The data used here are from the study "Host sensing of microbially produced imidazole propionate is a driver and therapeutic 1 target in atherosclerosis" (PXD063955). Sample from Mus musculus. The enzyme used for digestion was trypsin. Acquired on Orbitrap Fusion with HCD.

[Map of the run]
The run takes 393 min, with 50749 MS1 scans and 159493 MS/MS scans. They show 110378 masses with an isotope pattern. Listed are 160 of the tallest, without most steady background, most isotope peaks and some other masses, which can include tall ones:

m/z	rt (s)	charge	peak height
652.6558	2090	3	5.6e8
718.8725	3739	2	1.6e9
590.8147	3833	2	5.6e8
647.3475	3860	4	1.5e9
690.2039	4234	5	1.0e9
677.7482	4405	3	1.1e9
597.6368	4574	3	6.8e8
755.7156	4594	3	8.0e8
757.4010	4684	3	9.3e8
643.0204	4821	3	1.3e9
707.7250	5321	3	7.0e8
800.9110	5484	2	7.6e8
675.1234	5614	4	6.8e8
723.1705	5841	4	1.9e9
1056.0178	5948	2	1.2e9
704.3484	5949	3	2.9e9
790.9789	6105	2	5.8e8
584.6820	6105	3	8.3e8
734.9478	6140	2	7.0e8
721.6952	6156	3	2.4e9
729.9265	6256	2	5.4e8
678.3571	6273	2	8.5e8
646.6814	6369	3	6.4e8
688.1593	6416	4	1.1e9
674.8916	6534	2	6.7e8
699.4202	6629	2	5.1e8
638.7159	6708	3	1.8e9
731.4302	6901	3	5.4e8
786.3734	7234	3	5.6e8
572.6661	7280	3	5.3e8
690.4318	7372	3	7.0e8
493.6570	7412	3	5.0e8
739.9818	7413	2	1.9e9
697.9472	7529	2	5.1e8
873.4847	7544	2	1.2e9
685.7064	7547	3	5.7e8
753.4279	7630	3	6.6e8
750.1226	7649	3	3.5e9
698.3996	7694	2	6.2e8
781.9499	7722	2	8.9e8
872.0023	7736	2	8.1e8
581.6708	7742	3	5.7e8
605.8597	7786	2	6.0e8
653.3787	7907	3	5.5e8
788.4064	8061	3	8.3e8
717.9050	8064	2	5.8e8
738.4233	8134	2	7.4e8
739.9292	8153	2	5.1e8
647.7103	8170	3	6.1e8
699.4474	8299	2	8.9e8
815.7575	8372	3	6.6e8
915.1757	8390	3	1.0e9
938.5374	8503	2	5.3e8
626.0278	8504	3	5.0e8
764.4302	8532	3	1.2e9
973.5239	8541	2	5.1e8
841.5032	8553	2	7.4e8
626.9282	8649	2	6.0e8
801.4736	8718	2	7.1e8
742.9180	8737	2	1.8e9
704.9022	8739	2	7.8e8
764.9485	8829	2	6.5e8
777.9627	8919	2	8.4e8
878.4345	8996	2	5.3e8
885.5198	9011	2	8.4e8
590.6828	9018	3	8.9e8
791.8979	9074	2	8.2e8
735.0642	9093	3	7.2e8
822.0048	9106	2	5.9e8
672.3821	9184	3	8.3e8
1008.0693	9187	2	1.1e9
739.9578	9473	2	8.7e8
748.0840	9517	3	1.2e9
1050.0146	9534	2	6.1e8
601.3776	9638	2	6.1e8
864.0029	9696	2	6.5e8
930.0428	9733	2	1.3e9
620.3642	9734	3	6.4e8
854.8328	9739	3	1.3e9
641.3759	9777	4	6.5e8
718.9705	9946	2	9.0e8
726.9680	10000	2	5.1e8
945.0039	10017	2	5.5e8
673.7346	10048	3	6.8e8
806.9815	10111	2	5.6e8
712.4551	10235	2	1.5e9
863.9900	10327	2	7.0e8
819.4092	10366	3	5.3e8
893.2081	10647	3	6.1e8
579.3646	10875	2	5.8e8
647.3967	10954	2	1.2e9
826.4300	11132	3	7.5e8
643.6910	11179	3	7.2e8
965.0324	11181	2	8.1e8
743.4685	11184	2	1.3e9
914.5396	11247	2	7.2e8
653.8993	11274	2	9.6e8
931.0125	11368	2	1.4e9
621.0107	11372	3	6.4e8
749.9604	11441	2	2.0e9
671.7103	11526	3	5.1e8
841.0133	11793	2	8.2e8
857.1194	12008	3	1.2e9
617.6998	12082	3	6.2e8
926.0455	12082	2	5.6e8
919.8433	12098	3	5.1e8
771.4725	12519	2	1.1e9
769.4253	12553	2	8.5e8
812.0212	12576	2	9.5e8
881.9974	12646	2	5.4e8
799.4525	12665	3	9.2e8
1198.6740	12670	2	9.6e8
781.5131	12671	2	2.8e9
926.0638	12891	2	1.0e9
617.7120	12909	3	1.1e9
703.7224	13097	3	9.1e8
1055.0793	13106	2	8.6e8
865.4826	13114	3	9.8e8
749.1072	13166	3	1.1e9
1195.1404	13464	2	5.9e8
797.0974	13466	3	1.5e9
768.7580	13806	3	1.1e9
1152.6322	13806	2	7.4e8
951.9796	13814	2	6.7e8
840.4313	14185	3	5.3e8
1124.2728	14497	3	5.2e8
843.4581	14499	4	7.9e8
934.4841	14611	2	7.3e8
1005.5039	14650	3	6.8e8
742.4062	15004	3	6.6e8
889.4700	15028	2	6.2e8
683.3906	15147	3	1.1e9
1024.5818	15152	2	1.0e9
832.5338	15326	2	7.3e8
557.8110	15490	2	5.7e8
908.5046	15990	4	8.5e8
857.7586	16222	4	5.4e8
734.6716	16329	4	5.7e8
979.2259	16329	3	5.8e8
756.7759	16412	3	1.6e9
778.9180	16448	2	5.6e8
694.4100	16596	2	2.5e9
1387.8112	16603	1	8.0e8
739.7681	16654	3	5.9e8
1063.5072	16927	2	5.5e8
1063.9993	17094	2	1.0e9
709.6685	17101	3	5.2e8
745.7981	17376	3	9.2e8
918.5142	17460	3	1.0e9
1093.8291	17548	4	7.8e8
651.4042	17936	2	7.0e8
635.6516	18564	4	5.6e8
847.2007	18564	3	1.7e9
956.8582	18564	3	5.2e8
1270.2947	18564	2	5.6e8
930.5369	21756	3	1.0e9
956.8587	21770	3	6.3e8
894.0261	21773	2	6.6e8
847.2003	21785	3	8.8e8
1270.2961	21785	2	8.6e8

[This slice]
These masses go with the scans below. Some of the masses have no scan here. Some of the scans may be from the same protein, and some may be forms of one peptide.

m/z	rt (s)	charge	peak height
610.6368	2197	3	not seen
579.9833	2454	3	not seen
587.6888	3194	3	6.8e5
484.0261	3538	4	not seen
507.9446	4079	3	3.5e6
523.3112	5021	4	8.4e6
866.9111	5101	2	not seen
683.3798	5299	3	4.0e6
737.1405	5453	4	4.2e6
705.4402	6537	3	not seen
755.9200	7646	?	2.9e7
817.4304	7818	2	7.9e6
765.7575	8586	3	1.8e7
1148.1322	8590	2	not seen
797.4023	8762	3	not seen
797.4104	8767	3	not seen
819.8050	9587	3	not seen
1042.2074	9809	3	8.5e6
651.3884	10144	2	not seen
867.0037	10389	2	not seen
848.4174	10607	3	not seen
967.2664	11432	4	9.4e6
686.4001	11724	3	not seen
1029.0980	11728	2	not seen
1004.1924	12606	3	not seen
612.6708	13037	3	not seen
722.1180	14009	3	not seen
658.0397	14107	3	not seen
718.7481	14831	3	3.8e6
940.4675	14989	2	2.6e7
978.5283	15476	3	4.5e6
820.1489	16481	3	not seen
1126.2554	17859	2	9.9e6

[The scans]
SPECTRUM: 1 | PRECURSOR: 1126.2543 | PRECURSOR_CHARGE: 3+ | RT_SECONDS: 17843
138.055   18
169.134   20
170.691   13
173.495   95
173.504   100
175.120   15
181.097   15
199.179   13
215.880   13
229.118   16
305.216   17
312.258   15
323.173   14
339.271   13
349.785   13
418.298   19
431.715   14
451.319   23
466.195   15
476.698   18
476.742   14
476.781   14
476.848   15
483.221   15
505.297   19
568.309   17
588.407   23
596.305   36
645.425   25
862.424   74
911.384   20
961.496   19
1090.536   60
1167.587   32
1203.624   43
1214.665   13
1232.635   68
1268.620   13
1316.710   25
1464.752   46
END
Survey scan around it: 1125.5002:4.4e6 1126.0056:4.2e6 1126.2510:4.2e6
Fragment assignments:
- 175.120: y1 +R
- 1167.587: y9
- 1268.620: y10 +T
- 1464.752: y12 +PV
- 862.424: b6
- 961.496: b7 +V
- 1090.536: b8 +E
- 1203.624: b9 +L
- 1316.710: b10 +I
- 483.221: int. PN[Deamidated]GVN
- 596.305: int. PN[Deamidated]GVNI
- 305.216: whole tag
Putative peptide: [TMTpro]-EEGGGQVELIPN[Deamidated]GVNIPVTPQNVYEYVR with an M+1 precursor
How sure: leaning
Other contenders: [TMTpro]-EEGGGQVELIPNGVN[Deamidated]IPVTPQNVYEYVR with an M+1 precursor (doubtful); [TMTpro]-EEGGGQVELIPNGVNIPVTPQNVYEYVR with an M+2 precursor (doubtful)
A deamidated peptide is hard to tell from a heavier isotope of the unmodified one.
Protein: E3 ubiquitin-protein ligase UBR5 (Ubr5, Q80TP3)

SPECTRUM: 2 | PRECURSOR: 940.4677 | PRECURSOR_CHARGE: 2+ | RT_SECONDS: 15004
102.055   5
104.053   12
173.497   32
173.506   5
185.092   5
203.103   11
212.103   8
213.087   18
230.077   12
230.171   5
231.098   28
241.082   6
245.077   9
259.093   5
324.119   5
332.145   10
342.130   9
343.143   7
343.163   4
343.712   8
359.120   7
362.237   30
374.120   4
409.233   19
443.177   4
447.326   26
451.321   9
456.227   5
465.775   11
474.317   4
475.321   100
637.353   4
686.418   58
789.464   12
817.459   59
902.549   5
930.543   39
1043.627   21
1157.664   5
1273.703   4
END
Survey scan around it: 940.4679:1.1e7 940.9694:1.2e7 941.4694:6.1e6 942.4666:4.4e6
Fragment assignments:
- 362.237: b1 +[TMTpro]-G
- 475.321: b2 +I
- 686.418: b4 +PN
- 817.459: b5 +M
- 930.543: b6 +L
- 1043.627: b7 +L
- 1157.664: b8 +N
- 102.055: y1-H2O
- 231.098: y2-H2O
- 332.145: y3-H2O
- 447.326: a2
- 789.464: a5
- 902.549: a6
- 212.103: int. PN
- 230.077: int. ND
- 241.082: int. EE-H2O
- 245.077: int. DE
- 259.093: int. EE
- 343.143: int. PNM
- 343.163: int. LND
- 359.120: int. NDE
- 374.120: int. DEE
- 456.227: int. IPNM
- 104.053: Imm-M
Putative peptide: [TMTpro]-GIPNMLLNDEETET
How sure: confident
Protein: Multifunctional methyltransferase subunit TRM112-like protein (Trmt112, Q9DCG9)

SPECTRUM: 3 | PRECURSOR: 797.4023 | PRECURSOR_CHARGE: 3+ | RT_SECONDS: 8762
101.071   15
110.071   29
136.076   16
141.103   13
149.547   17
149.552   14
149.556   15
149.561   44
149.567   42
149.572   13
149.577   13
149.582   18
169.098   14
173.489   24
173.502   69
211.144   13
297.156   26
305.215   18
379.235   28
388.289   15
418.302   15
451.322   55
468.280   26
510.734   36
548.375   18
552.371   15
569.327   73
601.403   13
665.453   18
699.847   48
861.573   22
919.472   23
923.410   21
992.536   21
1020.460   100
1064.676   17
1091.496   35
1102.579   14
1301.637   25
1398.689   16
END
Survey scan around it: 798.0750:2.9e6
Fragment assignments:
- 923.410: y7
- 1020.460: y8 +P
- 510.734: y8++
- 1091.496: y9 +A
- 1301.637: y11 +PI
- 1398.689: y12 +P
- 699.847: y12++
- 468.280: b1 +[TMTpro]-Y
- 569.327: b2 +T
- 992.536: b6
- 379.235: int. PPIA
- 101.071: Imm-Q
- 136.076: Imm-Y
- 305.215: whole tag
Putative peptide: [TMTpro]-YTPPTQPPIAPPYQEAC[Carbamidomethyl]R
How sure: fairly confident
Protein: tRNA (cytidine(32)/guanosine(34)-2'-O)-methyltransferase (Ftsj1, Q8CBC7)

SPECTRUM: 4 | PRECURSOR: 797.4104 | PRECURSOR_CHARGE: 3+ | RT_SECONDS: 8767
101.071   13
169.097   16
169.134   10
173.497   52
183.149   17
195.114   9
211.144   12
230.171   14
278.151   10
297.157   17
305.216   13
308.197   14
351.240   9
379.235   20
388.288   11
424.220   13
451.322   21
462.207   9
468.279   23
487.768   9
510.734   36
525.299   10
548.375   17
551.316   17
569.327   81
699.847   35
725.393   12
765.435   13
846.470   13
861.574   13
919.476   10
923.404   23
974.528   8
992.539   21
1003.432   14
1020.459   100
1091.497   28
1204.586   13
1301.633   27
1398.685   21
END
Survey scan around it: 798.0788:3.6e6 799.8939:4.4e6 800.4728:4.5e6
The same precursor as scan 3 and at about the same time. Shared peaks include that scan's b6, y7, y8, y8++, y9, y11, y12 and y12++.
Fragment assignments:
- 923.404: y7
- 462.207: y7++
- 1020.459: y8 +P
- 510.734: y8++
- 1091.497: y9 +A
- 1204.586: y10 +I
- 1301.633: y11 +P
- 1398.685: y12 +P
- 699.847: y12++
- 468.279: b1 +[TMTpro]-Y
- 569.327: b2 +T
- 992.539: b6
- 1003.432: y8-NH3
- 551.316: b2-H2O
- 846.470: b5-H2O
- 974.528: b6-H2O
- 169.097: int. AP
- 183.149: int. PI-CO
- 195.114: int. PP
- 211.144: int. PI
- 308.197: int. PPI
- 379.235: int. PPIA
- 424.220: int. PPTQ
- 101.071: Imm-Q
- 305.216: whole tag
Putative peptide: [TMTpro]-YTPPTQPPIAPPYQEAC[Carbamidomethyl]R
How sure: fairly confident
Protein: tRNA (cytidine(32)/guanosine(34)-2'-O)-methyltransferase (Ftsj1, Q8CBC7)

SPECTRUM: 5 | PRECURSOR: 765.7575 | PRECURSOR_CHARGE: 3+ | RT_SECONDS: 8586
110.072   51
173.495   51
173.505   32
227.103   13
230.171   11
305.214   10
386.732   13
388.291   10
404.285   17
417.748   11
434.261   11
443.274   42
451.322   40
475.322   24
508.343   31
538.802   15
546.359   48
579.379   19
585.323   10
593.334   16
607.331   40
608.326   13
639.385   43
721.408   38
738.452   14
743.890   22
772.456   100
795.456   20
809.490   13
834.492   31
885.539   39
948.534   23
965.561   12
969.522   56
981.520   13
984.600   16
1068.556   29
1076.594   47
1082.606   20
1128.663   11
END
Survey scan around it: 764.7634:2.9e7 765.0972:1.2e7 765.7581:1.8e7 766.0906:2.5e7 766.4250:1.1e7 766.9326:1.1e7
Fragment assignments:
- 451.322: y1 +K[TMTpro]
- 579.379: y2 +Q
- 795.456: y4 +SE
- 981.520: y6 +GE
- 1068.556: y7 +S
- 404.285: b1 +[TMTpro]-V
- 475.322: b2 +A
- 546.359: b3 +A
- 772.456: b5 +PE
- 885.539: b6 +I
- 984.600: b7 +V
- 1128.663: b9 +SG
- 305.214: whole tag
Putative peptide: [TMTpro]-VAAPEIVSGVSGESEQK[TMTpro]
How sure: confident
Protein: Nuclear valosin-containing protein-like (Nvl, Q9DBY8)

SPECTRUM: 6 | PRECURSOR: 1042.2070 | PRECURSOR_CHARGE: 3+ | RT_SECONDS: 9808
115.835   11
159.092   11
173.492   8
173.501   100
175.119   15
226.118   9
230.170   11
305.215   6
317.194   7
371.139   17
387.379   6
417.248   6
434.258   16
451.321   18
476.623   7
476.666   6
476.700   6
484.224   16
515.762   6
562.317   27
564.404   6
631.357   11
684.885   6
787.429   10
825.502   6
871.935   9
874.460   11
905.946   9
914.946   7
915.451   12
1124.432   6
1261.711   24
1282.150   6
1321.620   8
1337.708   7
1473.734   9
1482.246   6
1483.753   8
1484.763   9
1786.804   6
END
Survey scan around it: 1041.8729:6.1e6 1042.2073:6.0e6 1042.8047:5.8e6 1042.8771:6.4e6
Fragment assignments:
- 175.119: y1 +R
- 417.248: y3 +LE
- 1261.711: y8
- 631.357: y8++
- 434.258: b1 +[TMTpro]-E
- 562.317: b2 +Q
- 787.429: b4 +PQ
- 874.460: b5 +S
- 1321.620: b10
- 159.092: Imm-W
- 305.215: whole tag
Putative peptide: [TMTpro]-EQPQSSSGESWELLPGK[TMTpro]EELER with an M+1 precursor
How sure: fairly confident
Protein: E3 ubiquitin-protein ligase Praja-1 (Pja1, O55176)

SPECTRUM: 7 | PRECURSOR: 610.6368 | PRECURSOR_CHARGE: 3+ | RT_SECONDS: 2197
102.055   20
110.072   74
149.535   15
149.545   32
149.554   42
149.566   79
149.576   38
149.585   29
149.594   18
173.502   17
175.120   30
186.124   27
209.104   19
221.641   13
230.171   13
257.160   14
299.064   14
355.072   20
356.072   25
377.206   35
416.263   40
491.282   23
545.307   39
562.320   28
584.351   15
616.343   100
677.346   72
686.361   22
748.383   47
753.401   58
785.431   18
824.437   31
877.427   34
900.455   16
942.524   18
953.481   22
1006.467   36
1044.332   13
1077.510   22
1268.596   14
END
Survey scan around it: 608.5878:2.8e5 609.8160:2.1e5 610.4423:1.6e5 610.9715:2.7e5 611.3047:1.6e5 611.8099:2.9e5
Fragment assignments:
- 175.120: y1 +R
- 416.263: y4 +GLA
- 545.307: y5 +E
- 616.343: y6 +A
- 753.401: y7 +H
- 377.206: y7++
- 824.437: y8 +A
- 953.481: y9 +E
- 1268.596: y12 +DAE
- 491.282: b2 +[TMTpro]-DA
- 562.320: b3 +A
- 677.346: b4 +D
- 748.383: b5 +A
- 877.427: b6 +E
- 1006.467: b7 +E
- 1077.510: b8 +A
- 209.104: int. AH
- 102.055: Imm-E
- 110.072: Imm-H
Putative peptide: [TMTpro]-DAADAEEAHAEGLAR
How sure: confident
Protein: E3 ubiquitin-protein ligase Praja-1 (Pja1, O55176)

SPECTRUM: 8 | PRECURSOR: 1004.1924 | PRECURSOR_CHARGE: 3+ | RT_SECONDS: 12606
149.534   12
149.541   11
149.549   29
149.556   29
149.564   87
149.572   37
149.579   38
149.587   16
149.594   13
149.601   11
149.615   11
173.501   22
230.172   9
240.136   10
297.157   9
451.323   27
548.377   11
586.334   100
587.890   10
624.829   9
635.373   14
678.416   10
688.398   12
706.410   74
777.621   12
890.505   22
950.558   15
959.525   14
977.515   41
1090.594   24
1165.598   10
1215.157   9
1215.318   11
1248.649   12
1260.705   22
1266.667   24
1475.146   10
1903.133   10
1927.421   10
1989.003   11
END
Fragment assignments:
- 586.334: y5
- 1090.594: y9
- 1260.705: y11 +GL
- 635.373: b4
- 706.410: b5 +A
- 890.505: b7 +PS
- 977.515: b8 +S
- 1165.598: b10 +TS
- 1266.667: b11 +T
- 688.398: b5-H2O
- 959.525: b8-H2O
- 1248.649: b11-H2O
- 678.416: a5
- 240.136: int. PAA
Putative peptide: [TMTpro]-AASTAPSSTSTPAASSAGLIYIDPSNLR
How sure: fairly confident
Protein: E3 ubiquitin-protein ligase UBR5 (Ubr5, Q80TP3)

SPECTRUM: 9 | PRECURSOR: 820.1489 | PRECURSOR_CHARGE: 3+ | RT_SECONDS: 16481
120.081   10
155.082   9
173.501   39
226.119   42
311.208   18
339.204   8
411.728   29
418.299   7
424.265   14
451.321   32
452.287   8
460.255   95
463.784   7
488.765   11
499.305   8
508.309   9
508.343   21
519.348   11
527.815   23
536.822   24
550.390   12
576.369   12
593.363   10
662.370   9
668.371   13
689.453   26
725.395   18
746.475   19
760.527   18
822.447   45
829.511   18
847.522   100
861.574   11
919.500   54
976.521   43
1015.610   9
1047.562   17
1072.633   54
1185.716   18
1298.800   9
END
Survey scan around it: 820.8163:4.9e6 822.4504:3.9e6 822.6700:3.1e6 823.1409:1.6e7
Fragment assignments:
- 451.321: y1 +K[TMTpro]
- 508.343: y2 +G
- 668.371: y3 +C[Carbamidomethyl]
- 725.395: y4 +G
- 822.447: y5 +P
- 411.728: y5++
- 919.500: y6 +P
- 460.255: y6++
- 976.521: y7 +G
- 488.765: y7++
- 1047.562: y8 +A
- 519.348: b2 +[TMTpro]-TL
- 576.369: b3 +G
- 689.453: b4 +L
- 746.475: b5 +G
- 847.522: b6 +T
- 1015.610: b8 +PA
- 1072.633: b9 +G
- 1185.716: b10 +I
- 1298.800: b11 +L
- 829.511: b6-H2O
- 155.082: int. GP
- 226.119: int. PAG
- 339.204: int. PAGI
- 452.287: int. PAGIL
Putative peptide: [TMTpro]-TLGLGTPAGILLAGPPGC[Carbamidomethyl]GK[TMTpro]
How sure: confident
Protein: Nuclear valosin-containing protein-like (Nvl, Q9DBY8)

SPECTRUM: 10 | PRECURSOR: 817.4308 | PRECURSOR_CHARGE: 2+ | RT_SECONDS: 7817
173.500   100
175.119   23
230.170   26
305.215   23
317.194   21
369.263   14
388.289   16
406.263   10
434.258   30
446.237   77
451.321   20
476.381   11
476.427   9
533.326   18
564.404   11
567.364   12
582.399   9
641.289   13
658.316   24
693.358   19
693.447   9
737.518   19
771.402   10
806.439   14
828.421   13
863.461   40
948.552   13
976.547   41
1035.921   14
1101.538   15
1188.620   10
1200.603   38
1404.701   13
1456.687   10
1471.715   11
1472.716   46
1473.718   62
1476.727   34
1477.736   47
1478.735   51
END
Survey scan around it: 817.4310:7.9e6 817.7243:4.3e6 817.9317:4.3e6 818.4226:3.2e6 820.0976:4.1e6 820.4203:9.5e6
Fragment assignments:
- 175.119: y1 +R
- 317.194: y3 +AA
- 446.237: y4 +E
- 658.316: y6 +PD
- 771.402: y7 +I
- 828.421: y8 +G
- 1101.538: y10 +C[Carbamidomethyl]L
- 1200.603: y11 +V
- 434.258: b1 +[TMTpro]-E
- 533.326: b2 +V
- 693.358: b3 +C[Carbamidomethyl]
- 806.439: b4 +L
- 863.461: b5 +G
- 976.547: b6 +I
- 1188.620: b8 +PD
- 641.289: y6-NH3
- 406.263: a1
- 948.552: a6
- 305.215: whole tag
Putative peptide: [TMTpro]-EVC[Carbamidomethyl]LGIPDEAAR
How sure: confident
Protein: Nuclear valosin-containing protein-like (Nvl, Q9DBY8)

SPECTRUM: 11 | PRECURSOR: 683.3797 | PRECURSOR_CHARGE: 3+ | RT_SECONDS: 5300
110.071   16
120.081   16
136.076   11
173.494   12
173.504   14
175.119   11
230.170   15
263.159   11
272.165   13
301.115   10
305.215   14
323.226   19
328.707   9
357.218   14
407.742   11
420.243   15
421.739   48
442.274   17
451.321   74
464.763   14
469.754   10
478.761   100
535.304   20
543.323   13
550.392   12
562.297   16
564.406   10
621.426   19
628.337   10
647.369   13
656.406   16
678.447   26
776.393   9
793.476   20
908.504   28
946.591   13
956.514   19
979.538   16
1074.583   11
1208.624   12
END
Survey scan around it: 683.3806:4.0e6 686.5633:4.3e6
Fragment assignments:
- 451.321: y1 +K[TMTpro]
- 564.406: y2 +L
- 621.426: y3 +G
- 678.447: y4 +G
- 793.476: y5 +N[Deamidated]
- 908.504: y6 +D
- 979.538: y7 +A
- 442.274: b1 +[TMTpro]-H
- 543.323: b2 +T
- 272.165: b2++
- 656.406: b3 +L
- 328.707: b3++
- 357.218: b4++ +G
- 421.739: b5++ +E
- 956.514: b6 +N
- 478.761: b6++
- 535.304: b7++ +I
- 628.337: b9++ +AD
- 263.159: b2-H2O++
- 469.754: b6-H2O++
- 301.115: int. GEN
- 110.071: Imm-H
- 305.215: whole tag
Putative peptide: [TMTpro]-HTLGENIADN[Deamidated]GGLK[TMTpro]
How sure: confident
Protein: Endothelin-converting enzyme 1 (Ece1, Q4PZA2)

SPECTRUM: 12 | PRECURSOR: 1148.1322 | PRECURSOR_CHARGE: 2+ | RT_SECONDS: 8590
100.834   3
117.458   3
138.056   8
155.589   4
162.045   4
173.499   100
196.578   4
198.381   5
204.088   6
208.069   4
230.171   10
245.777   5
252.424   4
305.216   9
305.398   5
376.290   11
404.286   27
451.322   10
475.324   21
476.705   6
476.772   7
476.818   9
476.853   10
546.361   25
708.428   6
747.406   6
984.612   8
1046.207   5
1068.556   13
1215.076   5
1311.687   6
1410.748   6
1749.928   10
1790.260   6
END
Same neutral mass as scan 5, at another charge and at about the same time. Recurring here: that scan's b1, b2, b3, b7, y1 and y7.
Fragment assignments:
- 451.322: y1 +K[TMTpro]
- 708.428: y3 +EQ
- 1068.556: y7
- 1311.687: y10 +SGV
- 1410.748: y11 +V
- 1749.928: y14 +PEI
- 404.286: b1 +[TMTpro]-V
- 475.324: b2 +A
- 546.361: b3 +A
- 984.612: b7
- 376.290: a1
- 305.216: whole tag
Putative peptide: [TMTpro]-VAAPEIVSGVSGESEQK[TMTpro]
How sure: fairly confident
Protein: Nuclear valosin-containing protein-like (Nvl, Q9DBY8)

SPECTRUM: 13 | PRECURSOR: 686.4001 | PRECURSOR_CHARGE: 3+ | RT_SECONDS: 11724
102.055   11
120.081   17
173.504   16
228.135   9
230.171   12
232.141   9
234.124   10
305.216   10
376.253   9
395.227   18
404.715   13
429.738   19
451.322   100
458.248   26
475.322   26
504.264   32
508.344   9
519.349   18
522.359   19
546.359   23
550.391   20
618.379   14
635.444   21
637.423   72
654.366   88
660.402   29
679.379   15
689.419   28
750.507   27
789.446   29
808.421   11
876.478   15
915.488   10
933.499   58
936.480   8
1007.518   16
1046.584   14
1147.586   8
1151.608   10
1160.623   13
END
Fragment assignments:
- 451.322: y1 +K[TMTpro]
- 550.391: y2 +V
- 637.423: y3 +S
- 750.507: y4 +I
- 376.253: b1 +[TMTpro]-A
- 475.322: b2 +V
- 546.359: b3 +A
- 660.402: b4 +N
- 789.446: b5 +E
- 876.478: b6 +S
- 933.499: b7 +G
- 1046.584: b8 +L
- 1160.623: b9 +N
- 915.488: b7-H2O
- 228.135: int. LN
- 102.055: Imm-E
- 120.081: Imm-F
- 305.216: whole tag
Putative peptide: [TMTpro]-AVANESGLNFISVK[TMTpro]
How sure: confident
Protein: Nuclear valosin-containing protein-like (Nvl, Q9DBY8)

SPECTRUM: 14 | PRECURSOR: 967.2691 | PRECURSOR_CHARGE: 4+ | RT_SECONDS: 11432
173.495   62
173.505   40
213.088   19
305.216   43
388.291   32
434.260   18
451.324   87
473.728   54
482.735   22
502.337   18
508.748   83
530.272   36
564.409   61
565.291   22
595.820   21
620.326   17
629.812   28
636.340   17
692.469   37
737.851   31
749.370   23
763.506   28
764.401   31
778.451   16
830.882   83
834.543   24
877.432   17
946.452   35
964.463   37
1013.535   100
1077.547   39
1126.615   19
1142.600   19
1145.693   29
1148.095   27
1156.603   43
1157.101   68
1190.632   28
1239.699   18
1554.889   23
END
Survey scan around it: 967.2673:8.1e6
Fragment assignments:
- 451.324: y1 +K[TMTpro]
- 564.409: y2 +L
- 692.469: y3 +Q
- 763.506: y4 +A
- 834.543: y5 +A
- 1145.693: y8 +PDV
- 1554.889: y13
- 434.260: b1 +[TMTpro]-E
- 620.326: b3 +GE
- 749.370: b4 +E
- 877.432: b5 +Q
- 964.463: b6 +S
- 1077.547: b7 +L
- 1190.632: b8 +L
- 1156.603: b16++
- 946.452: b6-H2O
- 1148.095: b16-NH3++
- 305.216: whole tag
- 1157.101: b16++ isotope
Putative peptide: [TMTpro]-EGEEQSLLAEEADSSK[TMTpro]PGPSAPDVAAQLK[TMTpro]
How sure: confident
Protein: E3 ubiquitin-protein ligase UBR5 (Ubr5, Q80TP3)
Probable co-eluting peptide: [TMTpro]-MAEQHDLETDADLLPEQEEIIR [z=3] - b3 636.340, b4 764.401, y8 1013.535, y9 1126.615, y10 1239.699

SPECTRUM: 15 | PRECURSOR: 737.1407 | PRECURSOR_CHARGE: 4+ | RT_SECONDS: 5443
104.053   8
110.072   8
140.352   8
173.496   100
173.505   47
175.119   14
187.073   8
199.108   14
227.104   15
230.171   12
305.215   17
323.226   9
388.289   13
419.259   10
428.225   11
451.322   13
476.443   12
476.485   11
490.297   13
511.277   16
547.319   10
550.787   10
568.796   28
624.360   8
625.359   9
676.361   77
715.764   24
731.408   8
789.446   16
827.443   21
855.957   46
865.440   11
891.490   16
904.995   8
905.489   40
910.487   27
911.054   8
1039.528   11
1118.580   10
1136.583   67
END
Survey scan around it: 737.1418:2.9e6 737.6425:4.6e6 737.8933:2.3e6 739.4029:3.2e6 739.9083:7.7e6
Fragment assignments:
- 175.119: y1 +R
- 511.277: y4 +QAH
- 624.360: y5 +L
- 910.487: y8 +GTQ
- 1039.528: y9 +E
- 1136.583: y10 +P
- 568.796: y10++
- 419.259: b1 +[TMTpro]-N
- 490.297: b2 +A
- 547.319: b3 +G
- 676.361: b4 +E
- 789.446: b5 +I
- 827.443: b10++
- 855.957: b11++ +G
- 905.489: b12++ +V
- 1118.580: y10-H2O
- 187.073: int. GE
- 199.108: int. PE-CO
- 227.104: int. PE
- 104.053: Imm-M
- 110.072: Imm-H
- 305.215: whole tag
Putative peptide: [TMTpro]-NAGEIGEMK[TMTpro]DGVPEGTQLQAHR
How sure: confident
Protein: Isoform 2 of Y-box-binding protein 3 (Ybx3, Q9JKB3-2) (or a close relative)

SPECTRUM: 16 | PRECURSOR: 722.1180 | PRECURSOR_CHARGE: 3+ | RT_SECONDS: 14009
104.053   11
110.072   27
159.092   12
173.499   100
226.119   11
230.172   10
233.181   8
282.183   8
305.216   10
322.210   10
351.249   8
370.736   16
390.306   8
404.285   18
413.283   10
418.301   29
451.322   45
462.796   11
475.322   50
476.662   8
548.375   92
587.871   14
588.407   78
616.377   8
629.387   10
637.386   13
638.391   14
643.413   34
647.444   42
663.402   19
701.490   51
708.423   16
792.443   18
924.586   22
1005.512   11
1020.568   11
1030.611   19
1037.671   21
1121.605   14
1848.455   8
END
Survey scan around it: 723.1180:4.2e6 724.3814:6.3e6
Fragment assignments:
- 451.322: y1 +K[TMTpro]
- 548.375: y2 +P
- 663.402: y3 +D
- 418.301: b1 +[TMTpro]-L
- 643.413: b3 +PQ
- 924.586: b6 +PLA
- 1037.671: b7 +I
- 587.871: b8++ +H
- 638.391: b9++ +T
- 629.387: b9-H2O++
- 390.306: a1
- 282.183: int. PLA
- 110.072: Imm-H
- 305.216: whole tag
Putative peptide: [TMTpro]-LPQPLAIHTLLDPK[TMTpro]
How sure: confident
Protein: tRNA (cytidine(32)/guanosine(34)-2'-O)-methyltransferase (Ftsj1, Q8CBC7)
Probable co-eluting peptide: [TMTpro]-VAILVDDMADTC[Carbamidomethyl]GTIC[Carbamidomethyl]HAADK[TMTpro] [z=4] - b2 475.322, b3 588.407, y3 637.386, b4 701.490, y4 708.423, y6 1005.512, b7 1030.611

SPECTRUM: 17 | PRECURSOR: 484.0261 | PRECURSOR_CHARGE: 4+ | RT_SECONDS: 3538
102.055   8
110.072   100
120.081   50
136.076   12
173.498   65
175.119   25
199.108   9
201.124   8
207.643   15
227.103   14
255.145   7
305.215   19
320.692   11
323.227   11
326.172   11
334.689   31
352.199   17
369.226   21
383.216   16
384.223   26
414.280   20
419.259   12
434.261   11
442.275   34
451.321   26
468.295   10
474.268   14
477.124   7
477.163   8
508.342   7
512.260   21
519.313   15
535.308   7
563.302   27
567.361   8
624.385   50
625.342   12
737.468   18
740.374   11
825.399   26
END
Fragment assignments:
- 175.119: y1 +R
- 369.226: y3 +PP
- 468.295: y4 +V
- 567.361: y5 +V
- 624.385: y6 +G
- 737.468: y7 +L
- 442.275: b1 +[TMTpro]-H
- 334.689: b3++ +PE
- 384.223: b4++ +V
- 255.145: y2-NH3
- 352.199: y3-NH3
- 414.280: a1
- 199.108: int. PE-CO
- 227.103: int. PE
- 326.172: int. PEV
- 102.055: Imm-E
- 110.072: Imm-H
- 136.076: Imm-Y
- 305.215: whole tag
Putative peptide: [TMTpro]-HPEVYQHLGVVPPR with an M+1 precursor
How sure: confident
Protein: Nuclear valosin-containing protein-like (Nvl, Q9DBY8)

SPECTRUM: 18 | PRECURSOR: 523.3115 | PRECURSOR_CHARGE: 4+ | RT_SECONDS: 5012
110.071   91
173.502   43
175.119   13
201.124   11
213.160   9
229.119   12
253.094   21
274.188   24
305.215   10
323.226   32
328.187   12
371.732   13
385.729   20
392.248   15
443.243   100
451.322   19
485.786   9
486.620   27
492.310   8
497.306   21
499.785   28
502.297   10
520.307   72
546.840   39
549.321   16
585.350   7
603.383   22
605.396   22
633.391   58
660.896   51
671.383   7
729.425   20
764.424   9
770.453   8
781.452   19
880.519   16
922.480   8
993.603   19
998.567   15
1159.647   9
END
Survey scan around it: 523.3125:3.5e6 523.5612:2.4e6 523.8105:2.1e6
Fragment assignments:
- 175.119: y1 +R
- 546.840: y7++
- 603.383: y8++ +L
- 443.243: b5++
- 998.567: b6 +L
- 499.785: b6++
- 110.071: Imm-H
- 305.215: whole tag
Putative peptide: [TMTpro]-EHNSILETALAK[TMTpro]R
How sure: fairly confident
Protein: Golgin subfamily A member 3 (Golga3, P55937)

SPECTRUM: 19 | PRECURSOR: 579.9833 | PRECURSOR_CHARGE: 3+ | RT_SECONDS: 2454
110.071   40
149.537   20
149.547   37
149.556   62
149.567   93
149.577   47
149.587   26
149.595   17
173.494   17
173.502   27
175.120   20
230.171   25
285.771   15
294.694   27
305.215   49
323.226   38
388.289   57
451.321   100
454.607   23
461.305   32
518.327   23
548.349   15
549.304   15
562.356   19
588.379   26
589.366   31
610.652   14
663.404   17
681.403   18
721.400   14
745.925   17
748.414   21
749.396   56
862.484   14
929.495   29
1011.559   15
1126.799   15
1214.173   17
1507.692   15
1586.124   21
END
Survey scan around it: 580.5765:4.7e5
Fragment assignments:
- 451.321: y1 +K[TMTpro]
- 588.379: y2 +H
- 294.694: y2++
- 748.414: y3 +C[Carbamidomethyl]
- 461.305: b2 +[TMTpro]-GV
- 518.327: b3 +G
- 589.366: b4 +A
- 749.396: b5 +C[Carbamidomethyl]
- 862.484: b6 +I
- 721.400: a5
- 110.071: Imm-H
- 305.215: whole tag
Putative peptide: [TMTpro]-GVGAC[Carbamidomethyl]IQC[Carbamidomethyl]HK[TMTpro]
How sure: confident
Protein: Bromodomain-containing protein 1 (Brd1, G5E8P1)

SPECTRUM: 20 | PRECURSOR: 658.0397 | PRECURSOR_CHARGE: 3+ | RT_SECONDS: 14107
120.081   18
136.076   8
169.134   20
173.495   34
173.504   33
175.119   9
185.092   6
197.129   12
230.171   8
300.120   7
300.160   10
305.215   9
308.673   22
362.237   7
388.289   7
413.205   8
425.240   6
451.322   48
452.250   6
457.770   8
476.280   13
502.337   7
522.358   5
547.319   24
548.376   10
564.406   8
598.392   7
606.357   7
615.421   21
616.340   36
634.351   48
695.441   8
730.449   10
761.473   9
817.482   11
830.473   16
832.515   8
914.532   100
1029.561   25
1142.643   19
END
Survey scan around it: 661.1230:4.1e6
Fragment assignments:
- 175.119: y1 +R
- 502.337: y4 +ILT
- 615.421: y5 +L
- 730.449: y6 +D
- 817.482: y7 +S
- 914.532: y8 +P
- 457.770: y8++
- 1029.561: y9 +D
- 1142.643: y10 +L
- 362.237: b1 +[TMTpro]-G
- 476.280: b2 +N
- 547.319: b3 +A
- 634.351: b4 +S
- 830.473: b6 +PV
- 598.392: y5-NH3
- 616.340: b4-H2O
- 606.357: a4
- 169.134: int. PV-CO
- 185.092: int. SP
- 197.129: int. PV
- 300.120: int. DPS
- 413.205: int. LDPS
- 425.240: int. PVLD
- 305.215: whole tag
Putative peptide: [TMTpro]-GNASPVLDPSDLILTR
How sure: confident
Protein: GPN-loop GTPase 1 (Gpn1, Q8VCE2)

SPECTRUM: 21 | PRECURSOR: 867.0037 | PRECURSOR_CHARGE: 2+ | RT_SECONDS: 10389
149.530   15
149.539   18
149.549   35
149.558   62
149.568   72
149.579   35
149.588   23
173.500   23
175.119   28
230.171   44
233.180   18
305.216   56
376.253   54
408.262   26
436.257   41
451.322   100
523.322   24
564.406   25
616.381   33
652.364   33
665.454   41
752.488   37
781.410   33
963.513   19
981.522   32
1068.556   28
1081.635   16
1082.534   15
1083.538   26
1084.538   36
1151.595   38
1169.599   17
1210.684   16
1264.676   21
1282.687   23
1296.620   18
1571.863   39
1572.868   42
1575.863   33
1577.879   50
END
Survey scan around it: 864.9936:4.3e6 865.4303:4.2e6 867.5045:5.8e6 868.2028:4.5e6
Fragment assignments:
- 451.322: y1 +K[TMTpro]
- 564.406: y2 +L
- 665.454: y3 +T
- 752.488: y4 +S
- 1081.635: y7 +ESL
- 1210.684: y8 +E
- 376.253: b1 +[TMTpro]-A
- 523.322: b2 +F
- 652.364: b3 +E
- 781.410: b4 +E
- 981.522: b6 +SL
- 1068.556: b7 +S
- 1169.599: b8 +T
- 1282.687: b9 +L
- 963.513: b6-H2O
- 1151.595: b8-H2O
- 1264.676: b9-H2O
- 305.216: whole tag
Putative peptide: [TMTpro]-AFEESLSTLK[TMTpro]
How sure: confident
Protein: Endothelin-converting enzyme 1 (Ece1, Q4PZA2)

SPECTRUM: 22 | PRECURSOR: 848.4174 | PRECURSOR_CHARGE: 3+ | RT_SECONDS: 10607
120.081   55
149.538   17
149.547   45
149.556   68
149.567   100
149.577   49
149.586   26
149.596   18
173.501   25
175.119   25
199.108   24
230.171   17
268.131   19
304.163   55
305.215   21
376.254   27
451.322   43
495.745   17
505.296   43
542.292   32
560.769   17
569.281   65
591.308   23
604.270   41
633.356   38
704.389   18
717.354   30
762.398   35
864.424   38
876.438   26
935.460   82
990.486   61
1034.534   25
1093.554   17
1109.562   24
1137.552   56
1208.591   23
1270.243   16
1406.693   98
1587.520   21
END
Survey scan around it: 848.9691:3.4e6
Fragment assignments:
- 175.119: y1 +R
- 304.163: y2 +E
- 604.270: y5 +GQD
- 717.354: y6 +L
- 864.424: y7 +F
- 935.460: y8 +A
- 1034.534: y9 +V
- 1208.591: y11 +SS
- 1406.693: y13 +PT
- 376.254: b1 +[TMTpro]-A
- 505.296: b2 +E
- 633.356: b3 +Q
- 762.398: b4 +E
- 876.438: b5 +N
- 990.486: b6 +N
- 1137.552: b7 +F
- 1109.562: a7
- 199.108: int. PT
- 120.081: Imm-F
- 305.215: whole tag
Putative peptide: [TMTpro]-AEQENNFPTSSVAFLGQDER
How sure: confident
Protein: E3 ubiquitin-protein ligase UBR5 (Ubr5, Q80TP3)

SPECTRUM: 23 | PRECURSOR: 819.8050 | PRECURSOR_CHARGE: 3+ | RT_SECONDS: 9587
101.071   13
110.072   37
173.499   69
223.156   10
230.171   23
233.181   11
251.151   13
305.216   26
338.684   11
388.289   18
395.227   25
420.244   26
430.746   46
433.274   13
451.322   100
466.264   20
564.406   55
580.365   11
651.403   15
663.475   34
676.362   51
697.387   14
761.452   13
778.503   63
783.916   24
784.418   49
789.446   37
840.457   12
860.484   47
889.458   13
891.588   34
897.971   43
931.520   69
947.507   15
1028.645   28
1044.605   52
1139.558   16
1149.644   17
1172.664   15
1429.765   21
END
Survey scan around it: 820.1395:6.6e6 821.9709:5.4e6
Fragment assignments:
- 451.322: y1 +K[TMTpro]
- 564.406: y2 +I
- 663.475: y3 +V
- 778.503: y4 +D
- 891.588: y5 +L
- 1028.645: y6 +H
- 420.244: b1 +[TMTpro]-D
- 676.362: b3 +QQ
- 789.446: b4 +L
- 860.484: b5 +A
- 931.520: b6 +A
- 1044.605: b7 +L
- 1172.664: b8 +Q
- 1429.765: b10 +QE
- 783.916: b11++ +H
- 840.457: b12++ +L
- 897.971: b13++ +D
- 947.507: b14++ +V
- 889.458: b13-NH3++
- 761.452: a4
- 223.156: int. HL-CO
- 251.151: int. HL
- 101.071: Imm-Q
- 110.072: Imm-H
- 305.216: whole tag
Putative peptide: [TMTpro]-DQQLAALQQEHLDVIK[TMTpro]
How sure: confident
Protein: Golgin subfamily A member 3 (Golga3, P55937)

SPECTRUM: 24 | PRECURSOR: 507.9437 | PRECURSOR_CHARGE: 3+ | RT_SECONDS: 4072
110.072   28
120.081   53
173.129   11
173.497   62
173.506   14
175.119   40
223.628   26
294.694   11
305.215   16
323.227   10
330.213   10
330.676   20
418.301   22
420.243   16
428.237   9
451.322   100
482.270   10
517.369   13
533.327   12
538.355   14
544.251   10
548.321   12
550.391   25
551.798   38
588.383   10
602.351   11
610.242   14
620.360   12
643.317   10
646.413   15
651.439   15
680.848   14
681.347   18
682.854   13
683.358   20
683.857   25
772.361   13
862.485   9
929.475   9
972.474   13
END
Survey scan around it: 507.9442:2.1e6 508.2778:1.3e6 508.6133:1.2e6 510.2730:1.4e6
Fragment assignments:
- 175.119: y1 +R
- 223.628: y3++ +RD
- 330.676: y5++ +VD
- 551.798: y9++
- 420.243: b1 +[TMTpro]-D
- 533.327: b2 +L
- 620.360: b3 +S
- 862.485: b5 +LE
- 428.237: y3-H2O
- 544.251: y4-NH3
- 643.317: y5-NH3
- 772.361: y6-NH3
- 972.474: y8-NH3
- 602.351: b3-H2O
- 305.215: whole tag
Putative peptide: [TMTpro]-DLSLEVDRDR
How sure: confident
Protein: E3 ubiquitin-protein ligase UBR5 (Ubr5, Q80TP3)

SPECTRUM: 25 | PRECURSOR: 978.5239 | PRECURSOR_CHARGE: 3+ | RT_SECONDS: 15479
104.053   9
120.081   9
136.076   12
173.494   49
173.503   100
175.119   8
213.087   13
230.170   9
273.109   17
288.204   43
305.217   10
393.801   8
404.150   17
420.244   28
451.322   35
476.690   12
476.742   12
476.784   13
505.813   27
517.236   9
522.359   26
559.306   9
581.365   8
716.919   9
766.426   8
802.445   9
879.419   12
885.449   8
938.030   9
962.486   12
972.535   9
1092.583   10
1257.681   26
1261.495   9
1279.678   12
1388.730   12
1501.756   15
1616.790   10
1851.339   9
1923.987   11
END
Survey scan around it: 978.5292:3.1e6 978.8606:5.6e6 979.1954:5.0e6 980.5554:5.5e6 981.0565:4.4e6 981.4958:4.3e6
Fragment assignments:
- 175.119: y1 +R
- 288.204: y2 +L
- 802.445: y7
- 1257.681: y11
- 1501.756: y13 +ED
- 1616.790: y14 +D
- 1923.987: y17 +PPL
- 962.486: y17++
- 420.244: b1 +[TMTpro]-N[Deamidated]
- 505.813: b4++ +GTK[TMTpro]
- 716.919: b8++
- 972.535: p-H2O+++
- 305.217: whole tag
Putative peptide: [TMTpro]-N[Deamidated]GTK[TMTpro]PPLDEDVNLETIANDLR
How sure: fairly confident
Protein: Nuclear valosin-containing protein-like (Nvl, Q9DBY8)

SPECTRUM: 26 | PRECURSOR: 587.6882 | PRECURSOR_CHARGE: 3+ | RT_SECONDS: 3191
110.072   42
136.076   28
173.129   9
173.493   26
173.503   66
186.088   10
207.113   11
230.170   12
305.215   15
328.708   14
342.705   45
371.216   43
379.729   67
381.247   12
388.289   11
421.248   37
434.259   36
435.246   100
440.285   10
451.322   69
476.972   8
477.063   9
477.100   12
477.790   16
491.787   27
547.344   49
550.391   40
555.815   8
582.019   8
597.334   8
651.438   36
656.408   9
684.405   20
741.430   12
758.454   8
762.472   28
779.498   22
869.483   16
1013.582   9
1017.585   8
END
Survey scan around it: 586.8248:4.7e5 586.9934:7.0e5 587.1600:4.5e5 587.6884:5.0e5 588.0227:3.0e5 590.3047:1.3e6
Fragment assignments:
- 451.322: y1 +K[TMTpro]
- 550.391: y2 +V
- 651.438: y3 +T
- 779.498: y4 +Q
- 434.259: b1 +[TMTpro]-E
- 547.344: b2 +I
- 684.405: b3 +H
- 342.705: b3++
- 741.430: b4 +G
- 371.216: b4++
- 869.483: b5 +Q
- 435.246: b5++
- 491.787: b6++ +I
- 555.815: b7++ +Q
- 762.472: y4-NH3
- 381.247: y4-H2O++
- 597.334: b8-H2O++
- 656.408: a3
- 582.019: p-NH3+++
- 186.088: int. GQ
- 110.072: Imm-H
- 305.215: whole tag
Putative peptide: [TMTpro]-EIHGQIQTVK[TMTpro]
How sure: confident
Protein: N-acetyltransferase ESCO1 (Esco1, Q69Z69)

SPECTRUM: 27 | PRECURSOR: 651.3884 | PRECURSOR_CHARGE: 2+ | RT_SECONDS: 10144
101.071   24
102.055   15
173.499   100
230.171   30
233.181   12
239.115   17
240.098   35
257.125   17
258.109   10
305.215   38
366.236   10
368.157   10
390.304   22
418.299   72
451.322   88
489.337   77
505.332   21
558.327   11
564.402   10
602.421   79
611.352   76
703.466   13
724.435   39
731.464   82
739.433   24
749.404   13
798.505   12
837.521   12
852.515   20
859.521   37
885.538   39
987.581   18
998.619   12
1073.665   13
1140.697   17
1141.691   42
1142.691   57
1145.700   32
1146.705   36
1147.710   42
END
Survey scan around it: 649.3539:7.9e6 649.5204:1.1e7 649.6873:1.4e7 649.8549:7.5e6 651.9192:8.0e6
Fragment assignments: none
Putative peptide: unassigned

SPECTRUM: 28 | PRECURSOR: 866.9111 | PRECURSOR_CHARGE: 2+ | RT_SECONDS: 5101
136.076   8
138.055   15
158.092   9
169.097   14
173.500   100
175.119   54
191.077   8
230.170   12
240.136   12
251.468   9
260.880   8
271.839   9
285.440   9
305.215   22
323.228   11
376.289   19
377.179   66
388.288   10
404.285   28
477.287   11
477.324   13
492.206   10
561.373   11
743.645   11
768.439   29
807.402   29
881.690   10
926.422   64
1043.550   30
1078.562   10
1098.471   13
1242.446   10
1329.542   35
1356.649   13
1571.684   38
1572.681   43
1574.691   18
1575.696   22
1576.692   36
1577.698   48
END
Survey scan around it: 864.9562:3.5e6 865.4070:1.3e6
Fragment assignments:
- 175.119: y1 +R
- 377.179: y3 +SD
- 492.206: y4 +D
- 926.422: y8
- 1098.471: y10 +GD
- 1329.542: y12 +AC[Carbamidomethyl]
- 404.285: b1 +[TMTpro]-V
- 807.402: b5
- 1078.562: b8 +LSA
- 1356.649: b10 +YD
- 158.092: y1-NH3
- 376.289: a1
- 136.076: Imm-Y
- 305.215: whole tag
Putative peptide: [TMTpro]-VAC[Carbamidomethyl]GDLSAYDSDR
How sure: confident
Protein: tRNA (cytidine(32)/guanosine(34)-2'-O)-methyltransferase (Ftsj1, Q8CBC7)

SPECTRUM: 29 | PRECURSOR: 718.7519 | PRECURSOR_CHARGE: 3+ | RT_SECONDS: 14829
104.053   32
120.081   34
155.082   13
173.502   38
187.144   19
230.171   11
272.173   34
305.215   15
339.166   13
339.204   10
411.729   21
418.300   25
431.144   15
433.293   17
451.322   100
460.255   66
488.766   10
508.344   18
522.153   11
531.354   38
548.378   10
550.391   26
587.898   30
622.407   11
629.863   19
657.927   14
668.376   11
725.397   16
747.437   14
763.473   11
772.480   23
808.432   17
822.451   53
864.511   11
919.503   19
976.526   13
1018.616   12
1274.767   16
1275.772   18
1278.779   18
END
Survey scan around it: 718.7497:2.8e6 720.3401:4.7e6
Relative to scan 9, this peptide measures about 304.19 Da lighter. Shared peaks include that scan's y3, y4, y5, y5++, y6, y6++, y7 and y7++.
Fragment assignments:
- 451.322: y1 +K[TMTpro]
- 508.344: y2 +G
- 668.376: y3 +C[Carbamidomethyl]
- 725.397: y4 +G
- 822.451: y5 +P
- 411.729: y5++
- 919.503: y6 +P
- 460.255: y6++
- 976.526: y7 +G
- 488.766: y7++
- 187.144: a2
- 339.204: int. PAGI
- 305.215: whole tag
Putative peptide: TLGLGTPAGILLAGPPGC[Carbamidomethyl]GK[TMTpro]
How sure: fairly confident
Protein: Nuclear valosin-containing protein-like (Nvl, Q9DBY8)

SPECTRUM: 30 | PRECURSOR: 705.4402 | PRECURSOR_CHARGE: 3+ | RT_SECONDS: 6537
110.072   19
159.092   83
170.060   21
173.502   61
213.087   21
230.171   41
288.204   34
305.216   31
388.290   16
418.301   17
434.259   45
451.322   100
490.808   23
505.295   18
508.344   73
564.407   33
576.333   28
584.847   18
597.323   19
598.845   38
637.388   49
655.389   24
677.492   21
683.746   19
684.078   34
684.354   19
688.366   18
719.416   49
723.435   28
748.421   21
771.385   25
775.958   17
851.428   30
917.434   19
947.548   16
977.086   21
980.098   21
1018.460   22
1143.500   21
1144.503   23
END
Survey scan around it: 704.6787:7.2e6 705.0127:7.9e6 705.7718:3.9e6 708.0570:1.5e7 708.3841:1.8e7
Fragment assignments:
- 451.322: y1 +K[TMTpro]
- 564.407: y2 +L
- 677.492: y3 +I
- 490.808: b3++ +[TMTpro]-K[TMTpro]QD
- 598.845: b5++ +SE
- 655.389: b6++ +I
- 719.416: b7++ +Q
- 775.958: b8++ +I
- 305.216: whole tag
Putative peptide: [TMTpro]-K[TMTpro]QDSEIQILK[TMTpro]
How sure: confident
Protein: Nuclear valosin-containing protein-like (Nvl, Q9DBY8)

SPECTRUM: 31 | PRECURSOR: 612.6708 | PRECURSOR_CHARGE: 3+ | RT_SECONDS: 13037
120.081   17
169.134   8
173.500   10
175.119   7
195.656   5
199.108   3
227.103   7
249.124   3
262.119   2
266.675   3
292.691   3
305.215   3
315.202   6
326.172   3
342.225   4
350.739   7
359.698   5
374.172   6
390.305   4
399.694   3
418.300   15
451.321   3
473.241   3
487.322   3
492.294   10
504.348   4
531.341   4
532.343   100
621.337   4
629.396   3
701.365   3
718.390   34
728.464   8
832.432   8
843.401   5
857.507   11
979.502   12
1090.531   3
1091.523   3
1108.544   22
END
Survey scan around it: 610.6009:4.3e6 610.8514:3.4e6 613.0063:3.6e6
Fragment assignments:
- 175.119: y1 +R
- 492.294: y4 +FVA
- 621.337: y5 +E
- 718.390: y6 +P
- 359.698: y6++
- 832.432: y7 +N
- 979.502: y8 +F
- 1108.544: y9 +E
- 418.300: b1 +[TMTpro]-I
- 532.343: b2 +N
- 629.396: b3 +P
- 728.464: b4 +V
- 857.507: b5 +E
- 701.365: y6-NH3
- 1090.531: y9-H2O
- 1091.523: y9-NH3
- 390.305: a1
- 504.348: a2
- 199.108: int. PE-CO
- 227.103: int. PE
- 262.119: int. FN
- 326.172: int. PVE
- 374.172: int. PEF
- 473.241: int. PVEF
- 120.081: Imm-F
- 305.215: whole tag
Putative peptide: [TMTpro]-INPVEFNPEFVAR
How sure: confident
Protein: Multifunctional methyltransferase subunit TRM112-like protein (Trmt112, Q9DCG9)

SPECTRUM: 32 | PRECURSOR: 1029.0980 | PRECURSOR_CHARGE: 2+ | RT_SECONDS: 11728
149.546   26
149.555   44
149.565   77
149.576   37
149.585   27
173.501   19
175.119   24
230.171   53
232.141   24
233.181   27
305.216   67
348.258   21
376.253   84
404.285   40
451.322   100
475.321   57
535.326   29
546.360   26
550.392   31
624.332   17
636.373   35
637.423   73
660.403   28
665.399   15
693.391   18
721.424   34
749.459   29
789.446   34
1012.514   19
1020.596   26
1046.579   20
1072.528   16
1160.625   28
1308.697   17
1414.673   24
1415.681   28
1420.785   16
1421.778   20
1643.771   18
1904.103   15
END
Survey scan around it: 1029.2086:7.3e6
Same neutral mass as scan 13, in a different charge state and at about the same time. Recurring here: scan 13's b3, b4, b5, b8, b9, y1, y2 and y3.
Fragment assignments:
- 451.322: y1 +K[TMTpro]
- 550.392: y2 +V
- 637.423: y3 +S
- 376.253: b1 +[TMTpro]-A
- 475.321: b2 +V
- 546.360: b3 +A
- 660.403: b4 +N
- 789.446: b5 +E
- 1046.579: b8 +SGL
- 1160.625: b9 +N
- 1420.785: b11 +FI
- 348.258: a1
- 1020.596: p-NH3++
- 305.216: whole tag
- 1421.778: b11 isotope
Putative peptide: [TMTpro]-AVANESGLNFISVK[TMTpro]
How sure: confident
Protein: Nuclear valosin-containing protein-like (Nvl, Q9DBY8)

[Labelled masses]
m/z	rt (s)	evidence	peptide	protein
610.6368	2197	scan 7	[TMTpro]-DAADAEEAHAEGLAR	Pja1
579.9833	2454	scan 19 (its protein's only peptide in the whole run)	[TMTpro]-GVGAC[Carbamidomethyl]IQC[Carbamidomethyl]HK[TMTpro]	Brd1 (rests on one peptide)
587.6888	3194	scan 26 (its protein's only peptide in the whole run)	[TMTpro]-EIHGQIQTVK[TMTpro]	Esco1 (rests on one peptide)
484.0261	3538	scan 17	[TMTpro]-HPEVYQHLGVVPPR with an M+1 precursor	Nvl
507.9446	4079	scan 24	[TMTpro]-DLSLEVDRDR	Ubr5
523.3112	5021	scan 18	[TMTpro]-EHNSILETALAK[TMTpro]R	Golga3
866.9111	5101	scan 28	[TMTpro]-VAC[Carbamidomethyl]GDLSAYDSDR	Ftsj1
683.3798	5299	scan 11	[TMTpro]-HTLGENIADN[Deamidated]GGLK[TMTpro]	Ece1
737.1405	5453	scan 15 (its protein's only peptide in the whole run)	[TMTpro]-NAGEIGEMK[TMTpro]DGVPEGTQLQAHR	Ybx3 (or a close relative) (rests on one peptide)
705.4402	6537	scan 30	[TMTpro]-K[TMTpro]QDSEIQILK[TMTpro]	Nvl
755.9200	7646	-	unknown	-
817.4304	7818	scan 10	[TMTpro]-EVC[Carbamidomethyl]LGIPDEAAR	Nvl
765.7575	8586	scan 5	[TMTpro]-VAAPEIVSGVSGESEQK[TMTpro]	Nvl
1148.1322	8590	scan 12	[TMTpro]-VAAPEIVSGVSGESEQK[TMTpro]	Nvl
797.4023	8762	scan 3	[TMTpro]-YTPPTQPPIAPPYQEAC[Carbamidomethyl]R	Ftsj1
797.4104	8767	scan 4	[TMTpro]-YTPPTQPPIAPPYQEAC[Carbamidomethyl]R	Ftsj1
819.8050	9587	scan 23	[TMTpro]-DQQLAALQQEHLDVIK[TMTpro]	Golga3
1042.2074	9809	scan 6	[TMTpro]-EQPQSSSGESWELLPGK[TMTpro]EELER with an M+1 precursor	Pja1
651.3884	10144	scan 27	unknown	-
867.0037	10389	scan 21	[TMTpro]-AFEESLSTLK[TMTpro]	Ece1
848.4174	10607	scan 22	[TMTpro]-AEQENNFPTSSVAFLGQDER	Ubr5
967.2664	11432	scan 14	[TMTpro]-EGEEQSLLAEEADSSK[TMTpro]PGPSAPDVAAQLK[TMTpro]	Ubr5
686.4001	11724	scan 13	[TMTpro]-AVANESGLNFISVK[TMTpro]	Nvl
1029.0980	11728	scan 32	[TMTpro]-AVANESGLNFISVK[TMTpro]	Nvl
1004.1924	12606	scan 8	[TMTpro]-AASTAPSSTSTPAASSAGLIYIDPSNLR	Ubr5
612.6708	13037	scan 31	[TMTpro]-INPVEFNPEFVAR	Trmt112
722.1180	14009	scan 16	[TMTpro]-LPQPLAIHTLLDPK[TMTpro]	Ftsj1
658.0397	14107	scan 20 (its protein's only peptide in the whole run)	[TMTpro]-GNASPVLDPSDLILTR	Gpn1 (rests on one peptide)
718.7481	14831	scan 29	TLGLGTPAGILLAGPPGC[Carbamidomethyl]GK[TMTpro]	Nvl
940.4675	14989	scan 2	[TMTpro]-GIPNMLLNDEETET	Trmt112
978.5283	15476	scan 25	[TMTpro]-N[Deamidated]GTK[TMTpro]PPLDEDVNLETIANDLR	Nvl
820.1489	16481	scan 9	[TMTpro]-TLGLGTPAGILLAGPPGC[Carbamidomethyl]GK[TMTpro]	Nvl
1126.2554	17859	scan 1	[TMTpro]-EEGGGQVELIPN[Deamidated]GVNIPVTPQNVYEYVR with an M+1 precursor (uncertain)	Ubr5

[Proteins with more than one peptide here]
- Scans 1, 8, 14, 22 and 24: 5 peptides of E3 ubiquitin-protein ligase UBR5 (Ubr5, Q80TP3). These scans cover residues 772-791, 1720-1747, 2115-2143, 2233-2242 and 2602-2629 of its 2792 residues.
- Scans 2 and 31: 2 peptides of Multifunctional methyltransferase subunit TRM112-like protein (Trmt112, Q9DCG9). These scans cover residues 32-44 and 112-125 of its 125 residues.
- Scans 3, 4, 16 and 28: 3 peptides of tRNA (cytidine(32)/guanosine(34)-2'-O)-methyltransferase (Ftsj1, Q8CBC7). These scans cover residues 236-248, 262-279 and 303-316 of its 324 residues.
- Scans 5, 9, 10, 12, 13, 17, 25, 29, 30 and 32: 7 peptides of Nuclear valosin-containing protein-like (Nvl, Q9DBY8). These scans cover residues 198-207, 285-298, 328-344, 428-439, 608-627, 633-646 and 763-783 of its 855 residues.
- Scans 6 and 7: 2 peptides of E3 ubiquitin-protein ligase Praja-1 (Pja1, O55176). These scans cover residues 246-260 and 335-356 of its 578 residues.
- Scans 11 and 21: 2 peptides of Endothelin-converting enzyme 1 (Ece1, Q4PZA2). These scans cover residues 473-482 and 662-675 of its 769 residues.
- Scans 18 and 23: 2 peptides of Golgin subfamily A member 3 (Golga3, P55937). These scans cover residues 705-720 and 1129-1141 of its 1487 residues.